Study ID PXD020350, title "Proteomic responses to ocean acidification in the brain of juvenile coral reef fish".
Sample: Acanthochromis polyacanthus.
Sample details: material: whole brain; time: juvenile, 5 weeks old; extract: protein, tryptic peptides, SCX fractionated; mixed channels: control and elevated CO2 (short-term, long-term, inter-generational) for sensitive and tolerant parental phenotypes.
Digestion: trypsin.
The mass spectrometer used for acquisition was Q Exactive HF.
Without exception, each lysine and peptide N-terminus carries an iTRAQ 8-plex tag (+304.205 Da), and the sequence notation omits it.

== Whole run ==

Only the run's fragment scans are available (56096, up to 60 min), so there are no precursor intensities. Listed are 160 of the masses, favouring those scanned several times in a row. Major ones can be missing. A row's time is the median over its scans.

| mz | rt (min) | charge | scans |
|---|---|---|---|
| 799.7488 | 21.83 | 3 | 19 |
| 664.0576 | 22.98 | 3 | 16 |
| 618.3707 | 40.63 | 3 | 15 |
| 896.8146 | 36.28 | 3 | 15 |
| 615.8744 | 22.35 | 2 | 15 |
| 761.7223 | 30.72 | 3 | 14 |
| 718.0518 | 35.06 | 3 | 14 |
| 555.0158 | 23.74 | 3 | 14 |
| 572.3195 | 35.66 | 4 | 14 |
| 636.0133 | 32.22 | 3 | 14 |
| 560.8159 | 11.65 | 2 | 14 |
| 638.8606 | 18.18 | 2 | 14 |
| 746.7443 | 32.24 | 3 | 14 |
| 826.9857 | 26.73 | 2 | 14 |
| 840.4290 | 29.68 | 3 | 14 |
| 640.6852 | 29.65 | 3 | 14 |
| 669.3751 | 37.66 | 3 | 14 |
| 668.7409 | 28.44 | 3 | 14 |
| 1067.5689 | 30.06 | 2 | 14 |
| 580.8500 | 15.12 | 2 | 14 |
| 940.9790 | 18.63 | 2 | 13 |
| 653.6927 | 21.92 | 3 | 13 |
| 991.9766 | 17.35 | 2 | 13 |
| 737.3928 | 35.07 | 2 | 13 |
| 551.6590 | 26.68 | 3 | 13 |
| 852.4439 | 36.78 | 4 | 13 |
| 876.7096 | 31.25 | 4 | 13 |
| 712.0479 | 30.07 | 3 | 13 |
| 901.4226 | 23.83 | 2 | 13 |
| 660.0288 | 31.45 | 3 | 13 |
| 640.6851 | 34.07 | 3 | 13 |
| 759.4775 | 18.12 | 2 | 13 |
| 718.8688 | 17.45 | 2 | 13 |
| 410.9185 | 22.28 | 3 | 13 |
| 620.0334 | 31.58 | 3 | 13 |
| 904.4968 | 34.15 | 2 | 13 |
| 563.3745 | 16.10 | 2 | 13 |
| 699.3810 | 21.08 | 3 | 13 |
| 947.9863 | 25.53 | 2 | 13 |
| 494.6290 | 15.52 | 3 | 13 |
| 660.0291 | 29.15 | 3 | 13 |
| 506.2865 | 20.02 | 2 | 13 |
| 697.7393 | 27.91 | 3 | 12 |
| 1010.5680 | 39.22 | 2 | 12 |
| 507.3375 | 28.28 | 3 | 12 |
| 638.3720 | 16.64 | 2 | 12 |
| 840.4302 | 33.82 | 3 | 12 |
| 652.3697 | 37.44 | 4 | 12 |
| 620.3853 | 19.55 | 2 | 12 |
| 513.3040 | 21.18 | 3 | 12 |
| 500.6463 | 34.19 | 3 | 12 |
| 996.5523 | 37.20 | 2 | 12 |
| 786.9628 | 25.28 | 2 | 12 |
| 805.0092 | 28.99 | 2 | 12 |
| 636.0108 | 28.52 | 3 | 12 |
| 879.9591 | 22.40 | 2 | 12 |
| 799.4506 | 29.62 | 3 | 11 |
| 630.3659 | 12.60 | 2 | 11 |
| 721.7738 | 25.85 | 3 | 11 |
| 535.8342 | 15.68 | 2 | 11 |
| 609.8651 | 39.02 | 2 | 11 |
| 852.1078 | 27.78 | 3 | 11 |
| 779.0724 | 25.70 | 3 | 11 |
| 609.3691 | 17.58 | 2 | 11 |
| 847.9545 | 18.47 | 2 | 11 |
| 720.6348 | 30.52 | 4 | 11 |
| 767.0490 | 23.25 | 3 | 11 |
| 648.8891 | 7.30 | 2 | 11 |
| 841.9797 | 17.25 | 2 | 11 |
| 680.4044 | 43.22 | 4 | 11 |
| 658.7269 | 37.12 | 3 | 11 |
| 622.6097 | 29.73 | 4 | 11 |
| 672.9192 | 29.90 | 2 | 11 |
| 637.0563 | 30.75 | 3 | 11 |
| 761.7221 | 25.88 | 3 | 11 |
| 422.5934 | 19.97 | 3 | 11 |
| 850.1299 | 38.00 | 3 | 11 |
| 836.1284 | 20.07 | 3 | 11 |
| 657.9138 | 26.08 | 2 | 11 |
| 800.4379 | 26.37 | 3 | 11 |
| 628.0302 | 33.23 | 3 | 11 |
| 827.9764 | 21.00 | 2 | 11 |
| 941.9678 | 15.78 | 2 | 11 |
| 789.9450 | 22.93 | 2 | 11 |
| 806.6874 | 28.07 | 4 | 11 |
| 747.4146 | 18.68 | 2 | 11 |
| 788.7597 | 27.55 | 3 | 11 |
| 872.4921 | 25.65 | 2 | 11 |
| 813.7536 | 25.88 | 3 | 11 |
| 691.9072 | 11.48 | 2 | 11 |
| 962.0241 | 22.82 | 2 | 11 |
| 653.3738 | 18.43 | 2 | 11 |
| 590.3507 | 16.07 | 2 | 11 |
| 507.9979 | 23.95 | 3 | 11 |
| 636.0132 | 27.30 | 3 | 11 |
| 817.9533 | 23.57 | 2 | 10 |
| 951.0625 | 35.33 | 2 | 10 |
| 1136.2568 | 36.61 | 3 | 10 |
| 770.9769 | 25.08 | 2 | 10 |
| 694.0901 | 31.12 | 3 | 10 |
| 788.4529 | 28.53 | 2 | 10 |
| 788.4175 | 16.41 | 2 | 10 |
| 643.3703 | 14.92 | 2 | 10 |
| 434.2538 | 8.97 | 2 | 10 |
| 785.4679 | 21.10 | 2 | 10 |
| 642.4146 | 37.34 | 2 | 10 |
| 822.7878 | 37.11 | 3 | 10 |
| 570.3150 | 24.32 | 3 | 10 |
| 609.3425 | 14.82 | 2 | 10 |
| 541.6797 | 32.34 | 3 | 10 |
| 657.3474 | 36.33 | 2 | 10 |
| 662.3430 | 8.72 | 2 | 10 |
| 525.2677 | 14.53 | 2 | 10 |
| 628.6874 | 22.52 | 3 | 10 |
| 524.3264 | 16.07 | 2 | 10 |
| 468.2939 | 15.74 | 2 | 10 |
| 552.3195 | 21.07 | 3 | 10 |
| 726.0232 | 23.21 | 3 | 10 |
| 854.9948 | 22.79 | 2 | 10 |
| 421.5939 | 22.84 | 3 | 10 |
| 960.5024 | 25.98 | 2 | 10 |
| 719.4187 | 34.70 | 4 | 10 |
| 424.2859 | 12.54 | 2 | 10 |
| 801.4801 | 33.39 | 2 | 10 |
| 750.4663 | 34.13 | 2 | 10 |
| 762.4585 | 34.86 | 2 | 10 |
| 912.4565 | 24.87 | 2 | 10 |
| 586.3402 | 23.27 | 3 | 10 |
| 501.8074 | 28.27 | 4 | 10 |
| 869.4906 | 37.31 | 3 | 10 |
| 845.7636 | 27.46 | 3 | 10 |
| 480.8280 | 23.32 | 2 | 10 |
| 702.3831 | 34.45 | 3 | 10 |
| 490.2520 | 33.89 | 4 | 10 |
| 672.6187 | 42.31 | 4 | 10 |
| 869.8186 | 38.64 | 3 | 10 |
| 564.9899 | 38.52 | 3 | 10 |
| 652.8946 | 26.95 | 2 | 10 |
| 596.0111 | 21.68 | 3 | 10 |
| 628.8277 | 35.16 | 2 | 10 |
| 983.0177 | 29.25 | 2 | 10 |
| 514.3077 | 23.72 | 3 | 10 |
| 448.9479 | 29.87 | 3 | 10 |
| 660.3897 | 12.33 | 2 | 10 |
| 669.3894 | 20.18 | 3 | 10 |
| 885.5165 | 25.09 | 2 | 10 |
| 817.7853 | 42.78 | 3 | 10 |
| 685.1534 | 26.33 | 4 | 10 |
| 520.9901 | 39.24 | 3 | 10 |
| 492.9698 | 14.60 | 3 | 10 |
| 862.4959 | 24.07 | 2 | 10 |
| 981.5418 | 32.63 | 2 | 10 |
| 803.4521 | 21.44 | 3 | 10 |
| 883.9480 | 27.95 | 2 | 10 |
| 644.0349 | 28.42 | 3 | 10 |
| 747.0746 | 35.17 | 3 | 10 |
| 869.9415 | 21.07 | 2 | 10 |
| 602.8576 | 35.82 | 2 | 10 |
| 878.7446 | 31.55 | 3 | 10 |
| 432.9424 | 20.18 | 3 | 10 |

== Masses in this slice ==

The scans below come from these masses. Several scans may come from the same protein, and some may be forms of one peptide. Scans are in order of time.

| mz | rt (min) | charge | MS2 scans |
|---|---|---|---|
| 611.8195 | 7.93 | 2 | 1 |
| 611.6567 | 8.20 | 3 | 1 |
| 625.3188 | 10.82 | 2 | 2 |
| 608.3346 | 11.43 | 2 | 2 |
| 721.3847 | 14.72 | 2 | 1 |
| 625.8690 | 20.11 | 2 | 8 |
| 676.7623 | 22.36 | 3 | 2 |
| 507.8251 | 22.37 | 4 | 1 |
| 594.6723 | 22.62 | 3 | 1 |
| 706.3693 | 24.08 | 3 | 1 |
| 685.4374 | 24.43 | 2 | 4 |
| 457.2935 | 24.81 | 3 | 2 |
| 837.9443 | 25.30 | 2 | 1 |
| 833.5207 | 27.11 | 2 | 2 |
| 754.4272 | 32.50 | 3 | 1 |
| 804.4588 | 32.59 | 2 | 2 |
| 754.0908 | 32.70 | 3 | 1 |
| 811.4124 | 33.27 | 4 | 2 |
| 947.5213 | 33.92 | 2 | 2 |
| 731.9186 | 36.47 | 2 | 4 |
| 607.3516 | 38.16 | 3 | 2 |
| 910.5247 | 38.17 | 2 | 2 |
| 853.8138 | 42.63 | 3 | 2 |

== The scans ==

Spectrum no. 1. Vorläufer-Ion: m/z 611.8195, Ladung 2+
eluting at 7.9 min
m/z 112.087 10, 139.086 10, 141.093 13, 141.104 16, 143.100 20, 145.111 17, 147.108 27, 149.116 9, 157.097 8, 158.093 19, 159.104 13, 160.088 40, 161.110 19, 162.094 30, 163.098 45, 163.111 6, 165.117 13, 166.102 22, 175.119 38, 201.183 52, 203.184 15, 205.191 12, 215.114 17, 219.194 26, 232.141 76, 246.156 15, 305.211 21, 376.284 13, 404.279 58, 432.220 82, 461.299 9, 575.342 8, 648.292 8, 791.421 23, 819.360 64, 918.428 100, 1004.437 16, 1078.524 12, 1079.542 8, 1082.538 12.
Peptide candidates:
1) VGNTDAEGR: firm
From: Zgc:152830 (A0A3Q1FQX3)
Identified fragments: immonium R-NH3 (112.087), y1-NH3 (158.093), y1 (175.119), y2-NH3 (215.114), y2 (232.141), cleaved tag (305.211), a1 (376.284), b1 (404.279), y4 (432.220), b2 (461.299), b3 (575.342), y6 (648.292), b5 (791.421), y8 (819.360)

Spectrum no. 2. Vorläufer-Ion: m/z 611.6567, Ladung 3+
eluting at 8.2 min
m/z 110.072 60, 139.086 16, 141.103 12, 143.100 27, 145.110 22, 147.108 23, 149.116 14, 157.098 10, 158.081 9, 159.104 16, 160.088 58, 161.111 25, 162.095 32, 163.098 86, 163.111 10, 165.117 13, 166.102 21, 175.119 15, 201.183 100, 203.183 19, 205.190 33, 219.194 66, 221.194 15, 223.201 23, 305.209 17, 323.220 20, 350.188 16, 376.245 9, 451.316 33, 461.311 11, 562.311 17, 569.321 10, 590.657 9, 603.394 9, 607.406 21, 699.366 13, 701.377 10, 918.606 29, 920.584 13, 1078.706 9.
Peptide candidates:
1) AGEHMEEHGVK with an M+1 precursor: speculative
2) DQGLRQGSAAPESGR: speculative
Identified fragments for the leading candidate: immonium H (110.072), cleaved tag (305.209), b4 2+ (350.188), b1 (376.245), y1 (451.316), b3 (562.311), y3 (607.406), b4 (699.366)

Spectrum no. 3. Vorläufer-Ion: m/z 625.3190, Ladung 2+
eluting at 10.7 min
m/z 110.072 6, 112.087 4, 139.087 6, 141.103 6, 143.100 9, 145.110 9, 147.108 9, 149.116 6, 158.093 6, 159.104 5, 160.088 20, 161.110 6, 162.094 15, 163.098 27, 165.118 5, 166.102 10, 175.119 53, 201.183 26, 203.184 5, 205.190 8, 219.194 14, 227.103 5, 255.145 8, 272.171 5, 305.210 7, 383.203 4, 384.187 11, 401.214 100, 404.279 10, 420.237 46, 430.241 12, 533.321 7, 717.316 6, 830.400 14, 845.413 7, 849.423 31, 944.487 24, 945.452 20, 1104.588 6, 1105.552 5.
Peptide candidates:
1) DIGGSDPER: firm
From: Zgc:152830 (A0A3Q1FQX3)
Identified fragments: immonium R-NH3 (112.087), y1-NH3 (158.093), y1 (175.119), internal PE (227.103), y3-H2O (383.203), y3-NH3 (384.187), y3 (401.214), b1 (420.237), b2 (533.321), y7 (717.316), y8 (830.400), b6 (849.423)

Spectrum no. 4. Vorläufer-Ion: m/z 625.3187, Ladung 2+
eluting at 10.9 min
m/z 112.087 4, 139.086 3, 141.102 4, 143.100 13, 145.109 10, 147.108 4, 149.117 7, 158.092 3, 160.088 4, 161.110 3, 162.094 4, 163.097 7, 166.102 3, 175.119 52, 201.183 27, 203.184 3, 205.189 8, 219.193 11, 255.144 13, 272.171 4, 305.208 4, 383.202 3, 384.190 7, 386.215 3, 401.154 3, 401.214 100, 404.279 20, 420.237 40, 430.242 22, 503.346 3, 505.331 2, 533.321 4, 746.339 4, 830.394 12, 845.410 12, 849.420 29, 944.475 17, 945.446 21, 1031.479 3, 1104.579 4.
Same precursor as scan 3 and at about the same time. The peaks in common include scan 3's b1, b2, b6, y1, y3 and y8.
Peptide candidates:
1) DIGGSDPER: good
From: Zgc:152830 (A0A3Q1FQX3)
Identified fragments: immonium R-NH3 (112.087), y1-NH3 (158.092), y1 (175.119), cleaved tag (305.208), y3-H2O (383.202), y3-NH3 (384.190), y3 (401.214), b1 (420.237), a2 (505.331), b2 (533.321), y8 (830.394), b6 (849.420)

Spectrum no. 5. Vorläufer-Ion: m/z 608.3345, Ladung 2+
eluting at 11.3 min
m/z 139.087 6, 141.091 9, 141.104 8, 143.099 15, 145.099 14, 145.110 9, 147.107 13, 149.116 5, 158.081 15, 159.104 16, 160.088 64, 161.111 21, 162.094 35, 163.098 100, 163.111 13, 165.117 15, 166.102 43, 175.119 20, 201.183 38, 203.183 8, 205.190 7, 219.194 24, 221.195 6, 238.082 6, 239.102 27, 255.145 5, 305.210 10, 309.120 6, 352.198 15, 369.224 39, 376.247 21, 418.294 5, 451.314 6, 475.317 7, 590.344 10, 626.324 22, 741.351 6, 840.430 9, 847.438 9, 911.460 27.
Peptide candidates:
1) AVDAGEPPR: firm
From: Protocadherin 1b (A0A3Q1EU27)
Identified fragments: y1 (175.119), y2-NH3 (255.145), cleaved tag (305.210), y3-NH3 (352.198), y3 (369.224), b1 (376.247), b2 (475.317), b3 (590.344), y6 (626.324), y7 (741.351), b6 (847.438)

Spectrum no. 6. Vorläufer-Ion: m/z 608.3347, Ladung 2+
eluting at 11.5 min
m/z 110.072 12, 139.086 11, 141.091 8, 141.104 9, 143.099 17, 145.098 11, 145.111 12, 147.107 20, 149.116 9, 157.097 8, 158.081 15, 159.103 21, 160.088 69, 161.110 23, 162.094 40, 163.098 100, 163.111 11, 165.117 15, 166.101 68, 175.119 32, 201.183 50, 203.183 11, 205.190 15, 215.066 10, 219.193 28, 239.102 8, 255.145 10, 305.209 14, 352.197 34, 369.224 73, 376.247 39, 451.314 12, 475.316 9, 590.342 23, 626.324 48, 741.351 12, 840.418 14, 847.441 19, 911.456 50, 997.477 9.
Same precursor as scan 5 and at about the same time. The peaks in common include scan 5's b1, b2, b3, b6, y1, y3, y6 and y7.
Peptide candidates:
1) AVDAGEPPR: firm
From: Protocadherin 1b (A0A3Q1EU27)
Identified fragments: y1 (175.119), y2-NH3 (255.145), cleaved tag (305.209), y3-NH3 (352.197), y3 (369.224), b1 (376.247), b2 (475.316), b3 (590.342), y6 (626.324), y7 (741.351), y8 (840.418), b6 (847.441)

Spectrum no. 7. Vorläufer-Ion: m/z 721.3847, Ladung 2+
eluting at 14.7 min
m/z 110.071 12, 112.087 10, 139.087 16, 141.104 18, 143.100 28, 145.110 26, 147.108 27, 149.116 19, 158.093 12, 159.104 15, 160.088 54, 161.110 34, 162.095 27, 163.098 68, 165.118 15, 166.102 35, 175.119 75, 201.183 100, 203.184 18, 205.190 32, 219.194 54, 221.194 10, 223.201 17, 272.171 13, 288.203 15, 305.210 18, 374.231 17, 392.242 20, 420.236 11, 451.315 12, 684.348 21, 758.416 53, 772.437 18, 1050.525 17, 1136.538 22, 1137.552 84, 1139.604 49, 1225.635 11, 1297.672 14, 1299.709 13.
Peptide candidates:
1) SYEPASIQSR: good
From: YTH domain-containing family protein (A0A3Q1G587)
Identified fragments: immonium R-NH3 (112.087), y1-NH3 (158.093), y1 (175.119), cleaved tag (305.210), b1 (392.242), b3 (684.348), y7 (758.416), y9 (1050.525)

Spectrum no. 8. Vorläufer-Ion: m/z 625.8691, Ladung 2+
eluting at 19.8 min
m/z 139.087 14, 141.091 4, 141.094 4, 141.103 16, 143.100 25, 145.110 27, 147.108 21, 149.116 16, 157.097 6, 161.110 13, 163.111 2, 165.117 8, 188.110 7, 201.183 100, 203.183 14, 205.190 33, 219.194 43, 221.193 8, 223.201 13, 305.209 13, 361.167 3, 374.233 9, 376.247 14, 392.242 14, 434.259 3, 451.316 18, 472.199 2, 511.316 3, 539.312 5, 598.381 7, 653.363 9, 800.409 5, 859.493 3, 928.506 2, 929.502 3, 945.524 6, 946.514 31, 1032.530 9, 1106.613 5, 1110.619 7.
Peptide candidates: none found

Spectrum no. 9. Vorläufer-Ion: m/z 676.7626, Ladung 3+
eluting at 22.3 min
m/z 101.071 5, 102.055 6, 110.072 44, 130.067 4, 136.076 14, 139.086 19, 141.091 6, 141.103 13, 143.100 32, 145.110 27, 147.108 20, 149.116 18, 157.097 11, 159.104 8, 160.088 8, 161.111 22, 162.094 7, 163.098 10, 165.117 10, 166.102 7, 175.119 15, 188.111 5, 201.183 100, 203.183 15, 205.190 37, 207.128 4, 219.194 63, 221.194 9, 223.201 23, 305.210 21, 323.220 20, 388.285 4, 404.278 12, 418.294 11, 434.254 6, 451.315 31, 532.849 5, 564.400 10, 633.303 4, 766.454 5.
Peptide candidates:
1) VKVEVVSDLK: good
From: Zgc:152830 (A0A3Q1FQX3)
Identified fragments: immonium E (102.055), cleaved tag (305.210), b1 (404.278), y1 (451.315), b4 2+ (532.849), y2 (564.400), y4 (766.454)

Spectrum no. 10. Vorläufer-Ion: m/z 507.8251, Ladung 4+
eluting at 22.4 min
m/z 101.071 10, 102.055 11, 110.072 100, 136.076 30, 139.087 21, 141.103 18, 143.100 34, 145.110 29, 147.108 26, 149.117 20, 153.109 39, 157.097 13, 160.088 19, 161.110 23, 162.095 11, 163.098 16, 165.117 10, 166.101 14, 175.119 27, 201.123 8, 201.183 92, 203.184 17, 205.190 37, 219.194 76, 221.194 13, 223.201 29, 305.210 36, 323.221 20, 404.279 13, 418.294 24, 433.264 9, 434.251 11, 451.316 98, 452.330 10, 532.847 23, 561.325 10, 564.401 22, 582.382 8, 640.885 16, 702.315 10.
The same neutral mass as scan 9, in a different charge state and at about the same time. Recurring here: scan 9's b1, b4 2+, y1 and y2.
Peptide candidates:
1) VKVEVVSDLK: firm
From: Zgc:152830 (A0A3Q1FQX3)
Identified fragments: immonium E (102.055), cleaved tag (305.210), b1 (404.279), y5 2+ (433.264), y1 (451.316), b4 2+ (532.847), y2 (564.401), b5 2+ (582.382)

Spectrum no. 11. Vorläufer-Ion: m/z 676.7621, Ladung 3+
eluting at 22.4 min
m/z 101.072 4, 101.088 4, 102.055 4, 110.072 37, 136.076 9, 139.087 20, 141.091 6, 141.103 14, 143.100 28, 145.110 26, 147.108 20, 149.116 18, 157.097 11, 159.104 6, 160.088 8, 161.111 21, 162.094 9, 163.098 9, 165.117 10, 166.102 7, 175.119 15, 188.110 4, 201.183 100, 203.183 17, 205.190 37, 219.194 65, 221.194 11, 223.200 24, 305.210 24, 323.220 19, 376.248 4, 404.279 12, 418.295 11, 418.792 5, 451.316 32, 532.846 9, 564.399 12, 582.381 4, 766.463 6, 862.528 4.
The same precursor as scan 9 and at about the same time. Shared peaks include that scan's b1, b4 2+, y1, y2 and y4.
Peptide candidates:
1) VKVEVVSDLK: good
From: Zgc:152830 (A0A3Q1FQX3)
Identified fragments: immonium E (102.055), cleaved tag (305.210), b1 (404.279), b2 2+ (418.792), y1 (451.316), b4 2+ (532.846), y2 (564.399), b5 2+ (582.381), y4 (766.463)

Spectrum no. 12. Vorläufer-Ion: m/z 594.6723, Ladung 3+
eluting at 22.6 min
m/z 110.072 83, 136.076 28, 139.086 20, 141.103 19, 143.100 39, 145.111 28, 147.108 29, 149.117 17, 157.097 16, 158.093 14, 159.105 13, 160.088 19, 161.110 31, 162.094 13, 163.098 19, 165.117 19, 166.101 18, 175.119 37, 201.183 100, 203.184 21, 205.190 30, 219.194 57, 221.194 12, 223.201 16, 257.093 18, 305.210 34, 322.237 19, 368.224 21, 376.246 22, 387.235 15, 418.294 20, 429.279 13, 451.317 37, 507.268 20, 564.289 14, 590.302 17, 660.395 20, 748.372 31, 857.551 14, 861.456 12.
Peptide candidates:
1) RPVSLLGTM[+15.9949]AFGGR: tentative
2) QQRSSSPAGQK: speculative
From: Aldo-keto reductase family 7, member A3 (aflatoxin aldehyde reductase) (A0A3Q1FQW2), if the peptide is right
Identified fragments for the leading candidate: y1-NH3 (158.093), y1 (175.119), cleaved tag (305.210), b5 2+ (429.279), y5 (507.268), y6-CH4SO (590.302), y8-CH4SO (748.372), b5 (857.551), y9-CH4SO (861.456)

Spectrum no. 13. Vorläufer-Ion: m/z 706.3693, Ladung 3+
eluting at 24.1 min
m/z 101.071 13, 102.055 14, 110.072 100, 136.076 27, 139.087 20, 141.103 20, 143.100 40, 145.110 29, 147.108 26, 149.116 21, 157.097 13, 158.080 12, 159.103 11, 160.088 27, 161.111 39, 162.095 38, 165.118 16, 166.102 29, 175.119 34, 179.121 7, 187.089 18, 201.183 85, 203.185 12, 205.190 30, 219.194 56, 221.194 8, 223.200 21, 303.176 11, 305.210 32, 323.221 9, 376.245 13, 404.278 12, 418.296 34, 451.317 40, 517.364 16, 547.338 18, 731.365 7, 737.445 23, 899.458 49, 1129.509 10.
Peptide candidates: unidentified

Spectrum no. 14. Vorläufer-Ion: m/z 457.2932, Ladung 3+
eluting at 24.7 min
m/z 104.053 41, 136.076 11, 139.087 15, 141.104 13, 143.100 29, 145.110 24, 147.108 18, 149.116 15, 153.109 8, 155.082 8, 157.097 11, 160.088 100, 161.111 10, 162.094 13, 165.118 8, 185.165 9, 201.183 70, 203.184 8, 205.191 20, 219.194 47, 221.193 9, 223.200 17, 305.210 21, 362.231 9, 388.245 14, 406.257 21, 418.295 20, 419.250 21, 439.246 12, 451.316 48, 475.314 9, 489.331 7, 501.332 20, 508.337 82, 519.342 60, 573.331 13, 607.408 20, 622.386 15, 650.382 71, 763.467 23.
Peptide candidates:
1) TLMLVGK: firm
From: Zgc:152830 (A0A3Q1FQX3)
Identified fragments: immonium M (104.053), internal VG (157.097), cleaved tag (305.210), b1 (406.257), y1 (451.316), b2-H2O (501.332), y2 (508.337), b2 (519.342), y3 (607.408), a3 (622.386), b3 (650.382), b4 (763.467)

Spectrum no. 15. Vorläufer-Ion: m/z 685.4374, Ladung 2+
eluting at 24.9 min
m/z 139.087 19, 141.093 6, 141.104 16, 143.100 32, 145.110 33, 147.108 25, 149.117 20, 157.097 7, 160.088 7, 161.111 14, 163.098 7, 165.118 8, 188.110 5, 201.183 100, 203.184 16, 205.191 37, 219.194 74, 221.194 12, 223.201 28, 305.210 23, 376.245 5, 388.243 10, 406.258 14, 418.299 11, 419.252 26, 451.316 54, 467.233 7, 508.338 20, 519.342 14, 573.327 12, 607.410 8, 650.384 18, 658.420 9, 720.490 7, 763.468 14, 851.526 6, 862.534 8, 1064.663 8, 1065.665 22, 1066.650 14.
The same neutral mass as scan 14, at another charge and at about the same time. Shared peaks include scan 14's b1, b2, b3, b4, y1, y2 and y3.
Peptide candidates:
1) TLMLVGK: firm
From: Zgc:152830 (A0A3Q1FQX3)
Identified fragments: cleaved tag (305.210), b1 (406.258), y1 (451.316), y2 (508.338), b2 (519.342), y3 (607.410), b3 (650.384), y4 (720.490), b4 (763.468), y5 (851.526), b5 (862.534)

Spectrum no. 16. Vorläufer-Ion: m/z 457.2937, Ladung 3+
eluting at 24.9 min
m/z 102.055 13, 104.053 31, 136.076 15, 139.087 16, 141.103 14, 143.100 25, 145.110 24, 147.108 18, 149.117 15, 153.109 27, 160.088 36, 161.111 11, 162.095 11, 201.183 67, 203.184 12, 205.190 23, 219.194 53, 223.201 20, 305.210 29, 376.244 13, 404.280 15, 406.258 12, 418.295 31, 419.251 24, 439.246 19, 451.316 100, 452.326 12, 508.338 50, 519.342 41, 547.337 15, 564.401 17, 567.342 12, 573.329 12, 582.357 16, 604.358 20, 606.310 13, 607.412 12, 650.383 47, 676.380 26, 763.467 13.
Same neutral mass as scan 15, at another charge and at about the same time. Shared peaks include scan 15's b1, b2, b3, b4, y1 and y2.
Peptide candidates:
1) TLMLVGK: firm
From: Zgc:152830 (A0A3Q1FQX3)
Identified fragments: immonium M (104.053), cleaved tag (305.210), b1 (406.258), y1 (451.316), y2 (508.338), b2 (519.342), b3 (650.383), b4 (763.467)

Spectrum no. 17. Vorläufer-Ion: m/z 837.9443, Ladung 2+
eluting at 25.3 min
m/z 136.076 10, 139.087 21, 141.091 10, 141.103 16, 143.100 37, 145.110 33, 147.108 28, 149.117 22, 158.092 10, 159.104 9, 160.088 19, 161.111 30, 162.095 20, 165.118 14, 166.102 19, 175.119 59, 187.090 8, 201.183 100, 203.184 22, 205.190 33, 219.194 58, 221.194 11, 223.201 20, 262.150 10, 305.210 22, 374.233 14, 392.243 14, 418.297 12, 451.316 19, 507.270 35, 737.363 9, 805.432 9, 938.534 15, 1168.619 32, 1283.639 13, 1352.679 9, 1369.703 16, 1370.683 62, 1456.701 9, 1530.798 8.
Peptide candidates:
1) SDTEYTVSLISR: good
From: Tenascin C (A0A3Q1GC78)
Identified fragments: immonium Y (136.076), y1-NH3 (158.092), y1 (175.119), y2 (262.150), cleaved tag (305.210), b1 (392.243), b2 (507.270), b4 (737.363), y8 (938.534), y10 (1168.619), y11 (1283.639)

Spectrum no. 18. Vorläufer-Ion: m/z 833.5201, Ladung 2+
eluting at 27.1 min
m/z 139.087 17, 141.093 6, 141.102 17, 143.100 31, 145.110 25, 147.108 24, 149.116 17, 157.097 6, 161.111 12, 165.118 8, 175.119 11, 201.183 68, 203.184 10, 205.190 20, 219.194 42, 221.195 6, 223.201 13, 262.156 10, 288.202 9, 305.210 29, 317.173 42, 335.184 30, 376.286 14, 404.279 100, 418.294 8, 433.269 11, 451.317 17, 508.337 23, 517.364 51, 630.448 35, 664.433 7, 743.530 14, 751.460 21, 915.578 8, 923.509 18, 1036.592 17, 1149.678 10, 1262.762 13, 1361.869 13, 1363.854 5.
Peptide candidates:
1) VIILGDSGVGK: firm
From: RAB7A, member RAS oncogene family (A0A3Q1F686)
Identified fragments: internal GV (157.097), cleaved tag (305.210), a1 (376.286), b1 (404.279), y1 (451.317), y2 (508.337), b2 (517.364), b3 (630.448), y4 (664.433), b4 (743.530), y5 (751.460), b6 (915.578), y7 (923.509), y8 (1036.592), y9 (1149.678), y10 (1262.762)

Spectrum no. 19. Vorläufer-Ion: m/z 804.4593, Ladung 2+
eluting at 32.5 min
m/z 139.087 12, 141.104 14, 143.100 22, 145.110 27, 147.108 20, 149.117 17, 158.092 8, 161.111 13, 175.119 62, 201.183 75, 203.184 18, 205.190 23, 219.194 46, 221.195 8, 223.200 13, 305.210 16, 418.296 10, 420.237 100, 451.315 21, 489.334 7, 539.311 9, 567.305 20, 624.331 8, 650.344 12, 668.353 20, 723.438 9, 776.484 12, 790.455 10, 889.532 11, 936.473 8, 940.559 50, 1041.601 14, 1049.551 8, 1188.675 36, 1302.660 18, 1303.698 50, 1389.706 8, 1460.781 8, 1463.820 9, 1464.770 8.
Peptide candidates:
1) DFTPNGLISAIR: firm
From: ATP synthase membrane subunit f (A0A3Q1EHY9)
Identified fragments: y1-NH3 (158.092), y1 (175.119), cleaved tag (305.210), b1 (420.237), a2 (539.311), b2 (567.305), b3-H2O (650.344), b3 (668.353), b6 (936.473), y9 (940.559), y10 (1041.601), b7 (1049.551), y11 (1188.675), b10-NH3 (1303.698)

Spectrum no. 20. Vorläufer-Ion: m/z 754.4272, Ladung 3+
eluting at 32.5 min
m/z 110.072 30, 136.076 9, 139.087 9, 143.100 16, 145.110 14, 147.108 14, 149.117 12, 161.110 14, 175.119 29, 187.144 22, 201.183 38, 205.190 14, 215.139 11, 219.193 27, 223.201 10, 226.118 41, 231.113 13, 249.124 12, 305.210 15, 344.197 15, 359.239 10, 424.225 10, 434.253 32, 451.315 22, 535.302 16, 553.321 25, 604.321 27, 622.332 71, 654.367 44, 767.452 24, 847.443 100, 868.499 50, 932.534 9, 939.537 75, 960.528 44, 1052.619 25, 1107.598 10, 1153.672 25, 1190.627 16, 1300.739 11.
Peptide candidates:
1) ETSPQLFTIATLTGHAIR with an M+1 precursor: firm
From: Zgc:152830 (A0A3Q1FQX3)
Identified fragments: immonium H (110.072), y1 (175.119), internal TI-CO (187.144), internal TI (215.139), internal PQ (226.118), internal FT-H2O (231.113), internal FT (249.124), cleaved tag (305.210), y3 (359.239), b1 (434.253), b2 (535.302), y5 (553.321), b3-H2O (604.321), b3 (622.332), y6 (654.367), y7 (767.452), b5 (847.443), y8 (868.499), a6 (932.534), y9 (939.537), b6 (960.528), y10 (1052.619), b7 (1107.598), y11 (1153.672), b8-H2O (1190.627), y12 (1300.739)

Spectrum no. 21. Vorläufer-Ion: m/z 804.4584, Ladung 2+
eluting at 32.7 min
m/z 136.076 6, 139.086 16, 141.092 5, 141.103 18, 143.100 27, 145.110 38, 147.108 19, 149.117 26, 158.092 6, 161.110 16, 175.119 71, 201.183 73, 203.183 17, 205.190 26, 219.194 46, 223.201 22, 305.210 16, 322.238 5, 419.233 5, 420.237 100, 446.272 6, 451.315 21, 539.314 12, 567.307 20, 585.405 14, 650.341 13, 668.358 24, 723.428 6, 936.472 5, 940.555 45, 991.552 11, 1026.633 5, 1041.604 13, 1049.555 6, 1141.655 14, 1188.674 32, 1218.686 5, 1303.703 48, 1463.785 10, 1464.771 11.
The same precursor as scan 19 and at about the same time. Shared peaks include scan 19's b2, b3, b6, b7, y1, y9, y10 and y11.
Peptide candidates:
1) DFTPNGLISAIR: firm
From: ATP synthase membrane subunit f (A0A3Q1EHY9)
Identified fragments: y1-NH3 (158.092), y1 (175.119), cleaved tag (305.210), b1 (420.237), y4 (446.272), a2 (539.314), b2 (567.307), b3-H2O (650.341), b3 (668.358), b6 (936.472), y9 (940.555), y10 (1041.604), b7 (1049.555), y11 (1188.674)

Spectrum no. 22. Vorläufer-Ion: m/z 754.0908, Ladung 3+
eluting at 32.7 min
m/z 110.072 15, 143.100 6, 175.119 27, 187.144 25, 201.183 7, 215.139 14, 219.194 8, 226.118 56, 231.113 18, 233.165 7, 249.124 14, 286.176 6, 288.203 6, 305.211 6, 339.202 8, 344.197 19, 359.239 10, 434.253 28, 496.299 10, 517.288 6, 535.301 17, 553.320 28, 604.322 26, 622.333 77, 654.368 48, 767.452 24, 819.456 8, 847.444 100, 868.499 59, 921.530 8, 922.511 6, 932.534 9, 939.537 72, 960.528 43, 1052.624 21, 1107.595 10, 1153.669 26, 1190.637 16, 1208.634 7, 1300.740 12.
Peptide candidates:
1) ETSPQLFTIATLTGHAIR: firm
From: Zgc:152830 (A0A3Q1FQX3)
Identified fragments: immonium H (110.072), y1 (175.119), internal TI-CO (187.144), internal TI (215.139), internal PQ (226.118), internal FT-H2O (231.113), internal FT (249.124), internal TIA (286.176), y2 (288.203), cleaved tag (305.211), internal PQL (339.202), y3 (359.239), b1 (434.253), y4 (496.299), b2-H2O (517.288), b2 (535.301), y5 (553.320), b3-H2O (604.322), b3 (622.333), y6 (654.368), y7 (767.452), a5 (819.456), b5 (847.444), y8 (868.499), y9-H2O (921.530), y9-NH3 (922.511), a6 (932.534), y9 (939.537), b6 (960.528), y10 (1052.624), b7 (1107.595), y11 (1153.669), b8-H2O (1190.637), b8 (1208.634), y12 (1300.740)

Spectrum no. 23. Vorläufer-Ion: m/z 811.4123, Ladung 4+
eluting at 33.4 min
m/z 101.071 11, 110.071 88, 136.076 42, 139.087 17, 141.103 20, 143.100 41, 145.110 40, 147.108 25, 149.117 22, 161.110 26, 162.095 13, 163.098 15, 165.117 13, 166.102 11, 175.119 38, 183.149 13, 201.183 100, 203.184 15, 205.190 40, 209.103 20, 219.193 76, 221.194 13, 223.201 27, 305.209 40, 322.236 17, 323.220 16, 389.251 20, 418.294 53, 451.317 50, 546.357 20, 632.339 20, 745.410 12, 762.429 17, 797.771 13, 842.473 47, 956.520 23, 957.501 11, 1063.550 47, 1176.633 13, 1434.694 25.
Peptide candidates:
1) LQTDSVDLFYLHAPDHENPIQDTLR with an M+1 precursor: good
2) LQTDSVDLFYLHAPDHEN[+0.9840]PIQDTLR: speculative
From: Aldo-keto reductase family 7, member A3 (aflatoxin aldehyde reductase) (A0A3Q1FQW2)
Identified fragments for the leading candidate: immonium Q (101.071), immonium H (110.071), immonium Y (136.076), y1 (175.119), cleaved tag (305.209), y3 (389.251), b1 (418.294), b2 (546.357), y5 (632.339), y6 (745.410), b4 (762.429), y7 (842.473), y8 (956.520), b7 (1063.550), b8 (1176.633), y12 (1434.694)

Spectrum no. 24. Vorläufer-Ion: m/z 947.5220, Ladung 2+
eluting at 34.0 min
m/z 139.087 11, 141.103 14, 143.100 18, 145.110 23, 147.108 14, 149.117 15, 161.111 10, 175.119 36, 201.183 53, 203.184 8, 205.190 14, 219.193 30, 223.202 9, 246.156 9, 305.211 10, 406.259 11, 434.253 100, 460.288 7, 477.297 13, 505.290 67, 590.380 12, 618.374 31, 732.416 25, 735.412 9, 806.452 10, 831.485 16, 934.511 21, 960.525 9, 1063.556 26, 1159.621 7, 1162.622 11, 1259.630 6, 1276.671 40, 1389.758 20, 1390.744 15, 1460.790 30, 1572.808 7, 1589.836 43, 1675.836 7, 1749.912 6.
Peptide candidates:
1) EAINVEQAFQTIAR: firm
From: RAB7A, member RAS oncogene family (A0A3Q1F686)
Identified fragments: y1 (175.119), y2 (246.156), cleaved tag (305.211), a1 (406.259), b1 (434.253), y4 (460.288), a2 (477.297), b2 (505.290), a3 (590.380), b3 (618.374), b4 (732.416), y6 (735.412), y7 (806.452), b5 (831.485), y8 (934.511), b6 (960.525), y9 (1063.556), b8 (1159.621), y10 (1162.622), y11-NH3 (1259.630), y11 (1276.671), y12 (1389.758), y13 (1460.790)

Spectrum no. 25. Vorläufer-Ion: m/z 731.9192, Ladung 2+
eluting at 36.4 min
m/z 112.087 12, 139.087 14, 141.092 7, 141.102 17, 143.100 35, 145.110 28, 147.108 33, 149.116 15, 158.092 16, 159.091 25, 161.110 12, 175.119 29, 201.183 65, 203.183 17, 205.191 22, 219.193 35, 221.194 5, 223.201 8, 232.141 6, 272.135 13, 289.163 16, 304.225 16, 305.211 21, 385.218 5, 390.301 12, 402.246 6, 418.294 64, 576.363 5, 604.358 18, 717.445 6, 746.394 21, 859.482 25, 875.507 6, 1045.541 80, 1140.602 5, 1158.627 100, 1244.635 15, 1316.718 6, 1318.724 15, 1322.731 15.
Peptide candidates:
1) LGELGTWLGGR: firm
From: ATP synthase membrane subunit f (A0A3Q1EHY9)
Identified fragments: immonium R-NH3 (112.087), y1-NH3 (158.092), immonium W (159.091), y1 (175.119), y2 (232.141), y3-NH3 (272.135), y3 (289.163), cleaved tag (305.211), y4-NH3 (385.218), a1 (390.301), y4 (402.246), b1 (418.294), a3 (576.363), b3 (604.358), b4 (717.445), y7 (746.394), y8 (859.482), b6 (875.507), y10 (1045.541)

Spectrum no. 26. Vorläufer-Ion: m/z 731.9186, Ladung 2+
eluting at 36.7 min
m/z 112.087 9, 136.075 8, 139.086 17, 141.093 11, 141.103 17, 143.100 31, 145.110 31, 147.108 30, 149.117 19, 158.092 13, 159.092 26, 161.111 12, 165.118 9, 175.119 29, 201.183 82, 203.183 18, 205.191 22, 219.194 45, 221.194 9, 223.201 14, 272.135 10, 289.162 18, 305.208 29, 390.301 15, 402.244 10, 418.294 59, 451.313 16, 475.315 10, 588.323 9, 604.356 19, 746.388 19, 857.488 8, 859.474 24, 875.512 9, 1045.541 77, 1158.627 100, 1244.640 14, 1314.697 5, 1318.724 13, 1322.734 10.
Same precursor as scan 25 and at about the same time. Recurring here: scan 25's b3, b6, y1, y3, y4, y7, y8 and y10.
Peptide candidates:
1) LGELGTWLGGR: firm
From: ATP synthase membrane subunit f (A0A3Q1EHY9)
Identified fragments: immonium R-NH3 (112.087), y1-NH3 (158.092), immonium W (159.092), y1 (175.119), y3-NH3 (272.135), y3 (289.162), a1 (390.301), y4 (402.244), b1 (418.294), b2 (475.315), y5 (588.323), b3 (604.356), y7 (746.388), y8 (859.474), b6 (875.512), y10 (1045.541)

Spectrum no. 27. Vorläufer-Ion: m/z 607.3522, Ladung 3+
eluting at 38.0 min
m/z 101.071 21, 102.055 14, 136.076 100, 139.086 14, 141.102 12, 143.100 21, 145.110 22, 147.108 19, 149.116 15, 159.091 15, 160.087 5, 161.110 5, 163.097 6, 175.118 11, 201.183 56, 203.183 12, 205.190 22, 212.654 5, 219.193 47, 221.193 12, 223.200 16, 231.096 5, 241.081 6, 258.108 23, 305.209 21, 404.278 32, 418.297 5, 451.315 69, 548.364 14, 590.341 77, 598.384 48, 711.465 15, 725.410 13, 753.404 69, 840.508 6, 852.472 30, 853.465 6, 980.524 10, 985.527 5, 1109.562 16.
Peptide candidates:
1) VADYVQELFK: firm
From: Zgc:152830 (A0A3Q1FQX3)
Identified fragments: immonium Q (101.071), immonium E (102.055), immonium Y (136.076), internal QE (258.108), cleaved tag (305.209), b1 (404.278), y1 (451.315), b3 (590.341), y2 (598.384), y3 (711.465), a4 (725.410), b4 (753.404), y4 (840.508), b5 (852.472), b6 (980.524), b7 (1109.562)

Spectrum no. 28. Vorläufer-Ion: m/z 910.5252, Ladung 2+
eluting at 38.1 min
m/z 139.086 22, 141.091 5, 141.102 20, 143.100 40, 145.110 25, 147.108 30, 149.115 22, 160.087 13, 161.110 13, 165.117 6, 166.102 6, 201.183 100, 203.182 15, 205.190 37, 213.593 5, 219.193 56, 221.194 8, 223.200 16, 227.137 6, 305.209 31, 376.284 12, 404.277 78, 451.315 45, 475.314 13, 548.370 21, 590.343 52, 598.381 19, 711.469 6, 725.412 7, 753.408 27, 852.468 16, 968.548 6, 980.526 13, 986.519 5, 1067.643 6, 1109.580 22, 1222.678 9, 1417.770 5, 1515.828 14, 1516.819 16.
The same neutral mass as scan 27, at another charge and at about the same time. Shared peaks include that scan's b3, b4, b5, b6, b7, y1, y2 and y3.
Peptide candidates:
1) VADYVQELFK: firm
From: Zgc:152830 (A0A3Q1FQX3)
Identified fragments: cleaved tag (305.209), a1 (376.284), b1 (404.277), y1 (451.315), b2 (475.314), b3 (590.343), y2 (598.381), y3 (711.469), a4 (725.412), b4 (753.408), b5 (852.468), y5 (968.548), b6 (980.526), y6 (1067.643), b7 (1109.580), b8 (1222.678)

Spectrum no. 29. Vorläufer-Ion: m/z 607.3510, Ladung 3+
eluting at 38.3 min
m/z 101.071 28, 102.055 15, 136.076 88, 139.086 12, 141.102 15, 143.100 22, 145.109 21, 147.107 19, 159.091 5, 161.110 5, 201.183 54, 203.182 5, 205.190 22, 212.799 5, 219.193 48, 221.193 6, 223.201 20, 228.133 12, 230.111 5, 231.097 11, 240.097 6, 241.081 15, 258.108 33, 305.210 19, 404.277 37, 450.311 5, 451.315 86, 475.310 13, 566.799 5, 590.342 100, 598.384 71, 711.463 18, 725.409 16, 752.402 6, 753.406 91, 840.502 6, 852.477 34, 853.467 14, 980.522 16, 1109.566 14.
The same precursor as scan 27 and at about the same time. Recurring here: scan 27's b4, b5, b6, b7, y1, y2, y3 and y4.
Peptide candidates:
1) VADYVQELFK: firm
From: Zgc:152830 (A0A3Q1FQX3)
Identified fragments: immonium Q (101.071), immonium E (102.055), immonium Y (136.076), internal VQ (228.133), internal QE-CO (230.111), internal QE-H2O (240.097), internal QE (258.108), cleaved tag (305.210), b1 (404.277), y1 (451.315), b2 (475.310), b3 (590.342), y2 (598.384), y3 (711.463), a4 (725.409), b4 (753.406), y4 (840.502), b5 (852.477), b6 (980.522), b7 (1109.566)

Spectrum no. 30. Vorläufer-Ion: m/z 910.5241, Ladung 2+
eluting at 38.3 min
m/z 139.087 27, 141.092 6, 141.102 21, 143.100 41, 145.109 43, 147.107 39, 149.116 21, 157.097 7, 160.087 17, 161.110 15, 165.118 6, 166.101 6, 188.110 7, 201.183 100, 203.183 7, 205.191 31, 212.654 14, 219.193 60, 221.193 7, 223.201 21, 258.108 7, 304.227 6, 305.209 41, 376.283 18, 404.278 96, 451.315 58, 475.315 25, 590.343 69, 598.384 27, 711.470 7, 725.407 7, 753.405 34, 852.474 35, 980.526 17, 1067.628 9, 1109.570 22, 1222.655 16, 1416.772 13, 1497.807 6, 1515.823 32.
The same neutral mass as scan 27, in a different charge state and at about the same time. The peaks in common include that scan's b3, b4, b5, b6, b7, y1, y2 and y3.
Peptide candidates:
1) VADYVQELFK: firm
From: Zgc:152830 (A0A3Q1FQX3)
Identified fragments: internal QE (258.108), cleaved tag (305.209), a1 (376.283), b1 (404.278), y1 (451.315), b2 (475.315), b3 (590.343), y2 (598.384), y3 (711.470), a4 (725.407), b4 (753.405), b5 (852.474), b6 (980.526), y6 (1067.628), b7 (1109.570), b8 (1222.655), y9 (1416.772)

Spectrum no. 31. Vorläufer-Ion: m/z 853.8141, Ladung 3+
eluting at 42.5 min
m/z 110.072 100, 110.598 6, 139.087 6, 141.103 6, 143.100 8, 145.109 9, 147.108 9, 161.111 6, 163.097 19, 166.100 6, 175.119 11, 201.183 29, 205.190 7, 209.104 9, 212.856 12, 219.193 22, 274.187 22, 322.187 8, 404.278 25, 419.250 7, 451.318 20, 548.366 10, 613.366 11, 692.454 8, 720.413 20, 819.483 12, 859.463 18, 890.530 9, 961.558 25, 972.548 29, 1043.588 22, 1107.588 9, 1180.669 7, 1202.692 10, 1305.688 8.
Peptide candidates:
1) NSTLVAALGALHALYM[+15.9949]PLEVR: firm
From: Zgc:152830 (A0A3Q1FQX3)
Identified fragments: immonium H (110.072), y1 (175.119), internal HA (209.104), y2 (274.187), internal ALH (322.187), b1 (419.250), y5 (613.366), b4 (720.413), b5 (819.483), y7-CH4SO (859.463), b6 (890.530), b7 (961.558), y8-CH4SO (972.548), y9-CH4SO (1043.588), y9 (1107.588), b10 (1202.692)

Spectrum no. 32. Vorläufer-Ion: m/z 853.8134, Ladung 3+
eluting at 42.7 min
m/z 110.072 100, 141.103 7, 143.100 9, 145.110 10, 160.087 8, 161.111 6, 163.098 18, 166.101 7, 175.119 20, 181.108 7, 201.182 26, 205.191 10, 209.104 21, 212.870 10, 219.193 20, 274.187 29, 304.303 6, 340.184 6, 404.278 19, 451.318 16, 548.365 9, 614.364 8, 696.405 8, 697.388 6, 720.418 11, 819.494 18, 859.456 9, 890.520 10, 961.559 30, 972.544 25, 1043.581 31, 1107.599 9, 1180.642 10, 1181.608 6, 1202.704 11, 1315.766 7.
The same precursor as scan 31 and at about the same time. Recurring here: scan 31's b4, b5, b6, b7, b10, y1 and y2.
Peptide candidates:
1) NSTLVAALGALHALYM[+15.9949]PLEVR: good
From: Zgc:152830 (A0A3Q1FQX3)
Identified fragments: immonium H (110.072), y1 (175.119), internal HA-CO (181.108), internal HA (209.104), y2 (274.187), internal PLE (340.184), y6-CH4SO (696.405), b4 (720.418), b5 (819.494), b6 (890.520), b7 (961.559), y8-CH4SO (972.544), y9-CH4SO (1043.581), y10-CH4SO (1180.642), b10 (1202.704)

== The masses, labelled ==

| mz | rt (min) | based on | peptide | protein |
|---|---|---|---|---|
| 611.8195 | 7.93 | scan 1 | VGNTDAEGR | Zgc:152830 (A0A3Q1FQX3) |
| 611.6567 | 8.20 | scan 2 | AGEHMEEHGVK with an M+1 precursor (only a guess) | - |
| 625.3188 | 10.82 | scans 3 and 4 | DIGGSDPER | Zgc:152830 (A0A3Q1FQX3) |
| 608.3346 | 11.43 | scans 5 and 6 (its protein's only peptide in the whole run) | AVDAGEPPR | Protocadherin 1b (A0A3Q1EU27) (rests on one peptide) |
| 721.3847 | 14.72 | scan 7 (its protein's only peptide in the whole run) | SYEPASIQSR | YTH domain-containing family protein (A0A3Q1G587) (rests on one peptide) |
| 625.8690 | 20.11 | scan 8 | not assigned | - |
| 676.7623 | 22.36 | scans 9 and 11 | VKVEVVSDLK | Zgc:152830 (A0A3Q1FQX3) |
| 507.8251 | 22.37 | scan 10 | VKVEVVSDLK | Zgc:152830 (A0A3Q1FQX3) |
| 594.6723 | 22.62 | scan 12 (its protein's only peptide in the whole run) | RPVSLLGTM[+15.9949]AFGGR (uncertain) | Aldo-keto reductase family 7, member A3 (aflatoxin aldehyde reductase) (A0A3Q1FQW2), if the peptide is right (rests on one peptide) |
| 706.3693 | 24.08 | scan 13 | not assigned | - |
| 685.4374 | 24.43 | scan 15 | TLMLVGK | Zgc:152830 (A0A3Q1FQX3) |
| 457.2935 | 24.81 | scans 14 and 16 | TLMLVGK | Zgc:152830 (A0A3Q1FQX3) |
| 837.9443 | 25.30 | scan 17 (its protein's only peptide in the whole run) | SDTEYTVSLISR | Tenascin C (A0A3Q1GC78) (rests on one peptide) |
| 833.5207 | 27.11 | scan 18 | VIILGDSGVGK | RAB7A, member RAS oncogene family (A0A3Q1F686) |
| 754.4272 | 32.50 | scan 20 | ETSPQLFTIATLTGHAIR with an M+1 precursor | Zgc:152830 (A0A3Q1FQX3) |
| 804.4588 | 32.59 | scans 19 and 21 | DFTPNGLISAIR | ATP synthase membrane subunit f (A0A3Q1EHY9) |
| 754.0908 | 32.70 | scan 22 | ETSPQLFTIATLTGHAIR | Zgc:152830 (A0A3Q1FQX3) |
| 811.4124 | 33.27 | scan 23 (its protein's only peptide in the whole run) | LQTDSVDLFYLHAPDHENPIQDTLR with an M+1 precursor | Aldo-keto reductase family 7, member A3 (aflatoxin aldehyde reductase) (A0A3Q1FQW2) (rests on one peptide) |
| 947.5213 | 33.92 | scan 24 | EAINVEQAFQTIAR | RAB7A, member RAS oncogene family (A0A3Q1F686) |
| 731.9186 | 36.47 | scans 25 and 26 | LGELGTWLGGR | ATP synthase membrane subunit f (A0A3Q1EHY9) |
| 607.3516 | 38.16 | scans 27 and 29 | VADYVQELFK | Zgc:152830 (A0A3Q1FQX3) |
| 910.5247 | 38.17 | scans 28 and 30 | VADYVQELFK | Zgc:152830 (A0A3Q1FQX3) |
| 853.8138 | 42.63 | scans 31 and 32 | NSTLVAALGALHALYM[+15.9949]PLEVR | Zgc:152830 (A0A3Q1FQX3) |

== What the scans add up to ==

- Scans 1, 3, 4, 9, 10, 11, 14, 15, 16, 20, 22, 27, 28, 29, 30, 31 and 32: 7 peptides of Zgc:152830 (A0A3Q1FQX3). These scans cover residues 119-139, 182-190, 196-205, 209-218, 258-264, 343-351 and 368-385 of its 517 residues.
- Scans 18 and 24: 2 peptides of RAB7A, member RAS oncogene family (A0A3Q1F686). These scans cover residues 11-21 and 158-171 of its 207 residues.
- Scans 19, 21, 25 and 26: 2 peptides of ATP synthase membrane subunit f (A0A3Q1EHY9). These scans cover residues 18-40 of its 89 residues.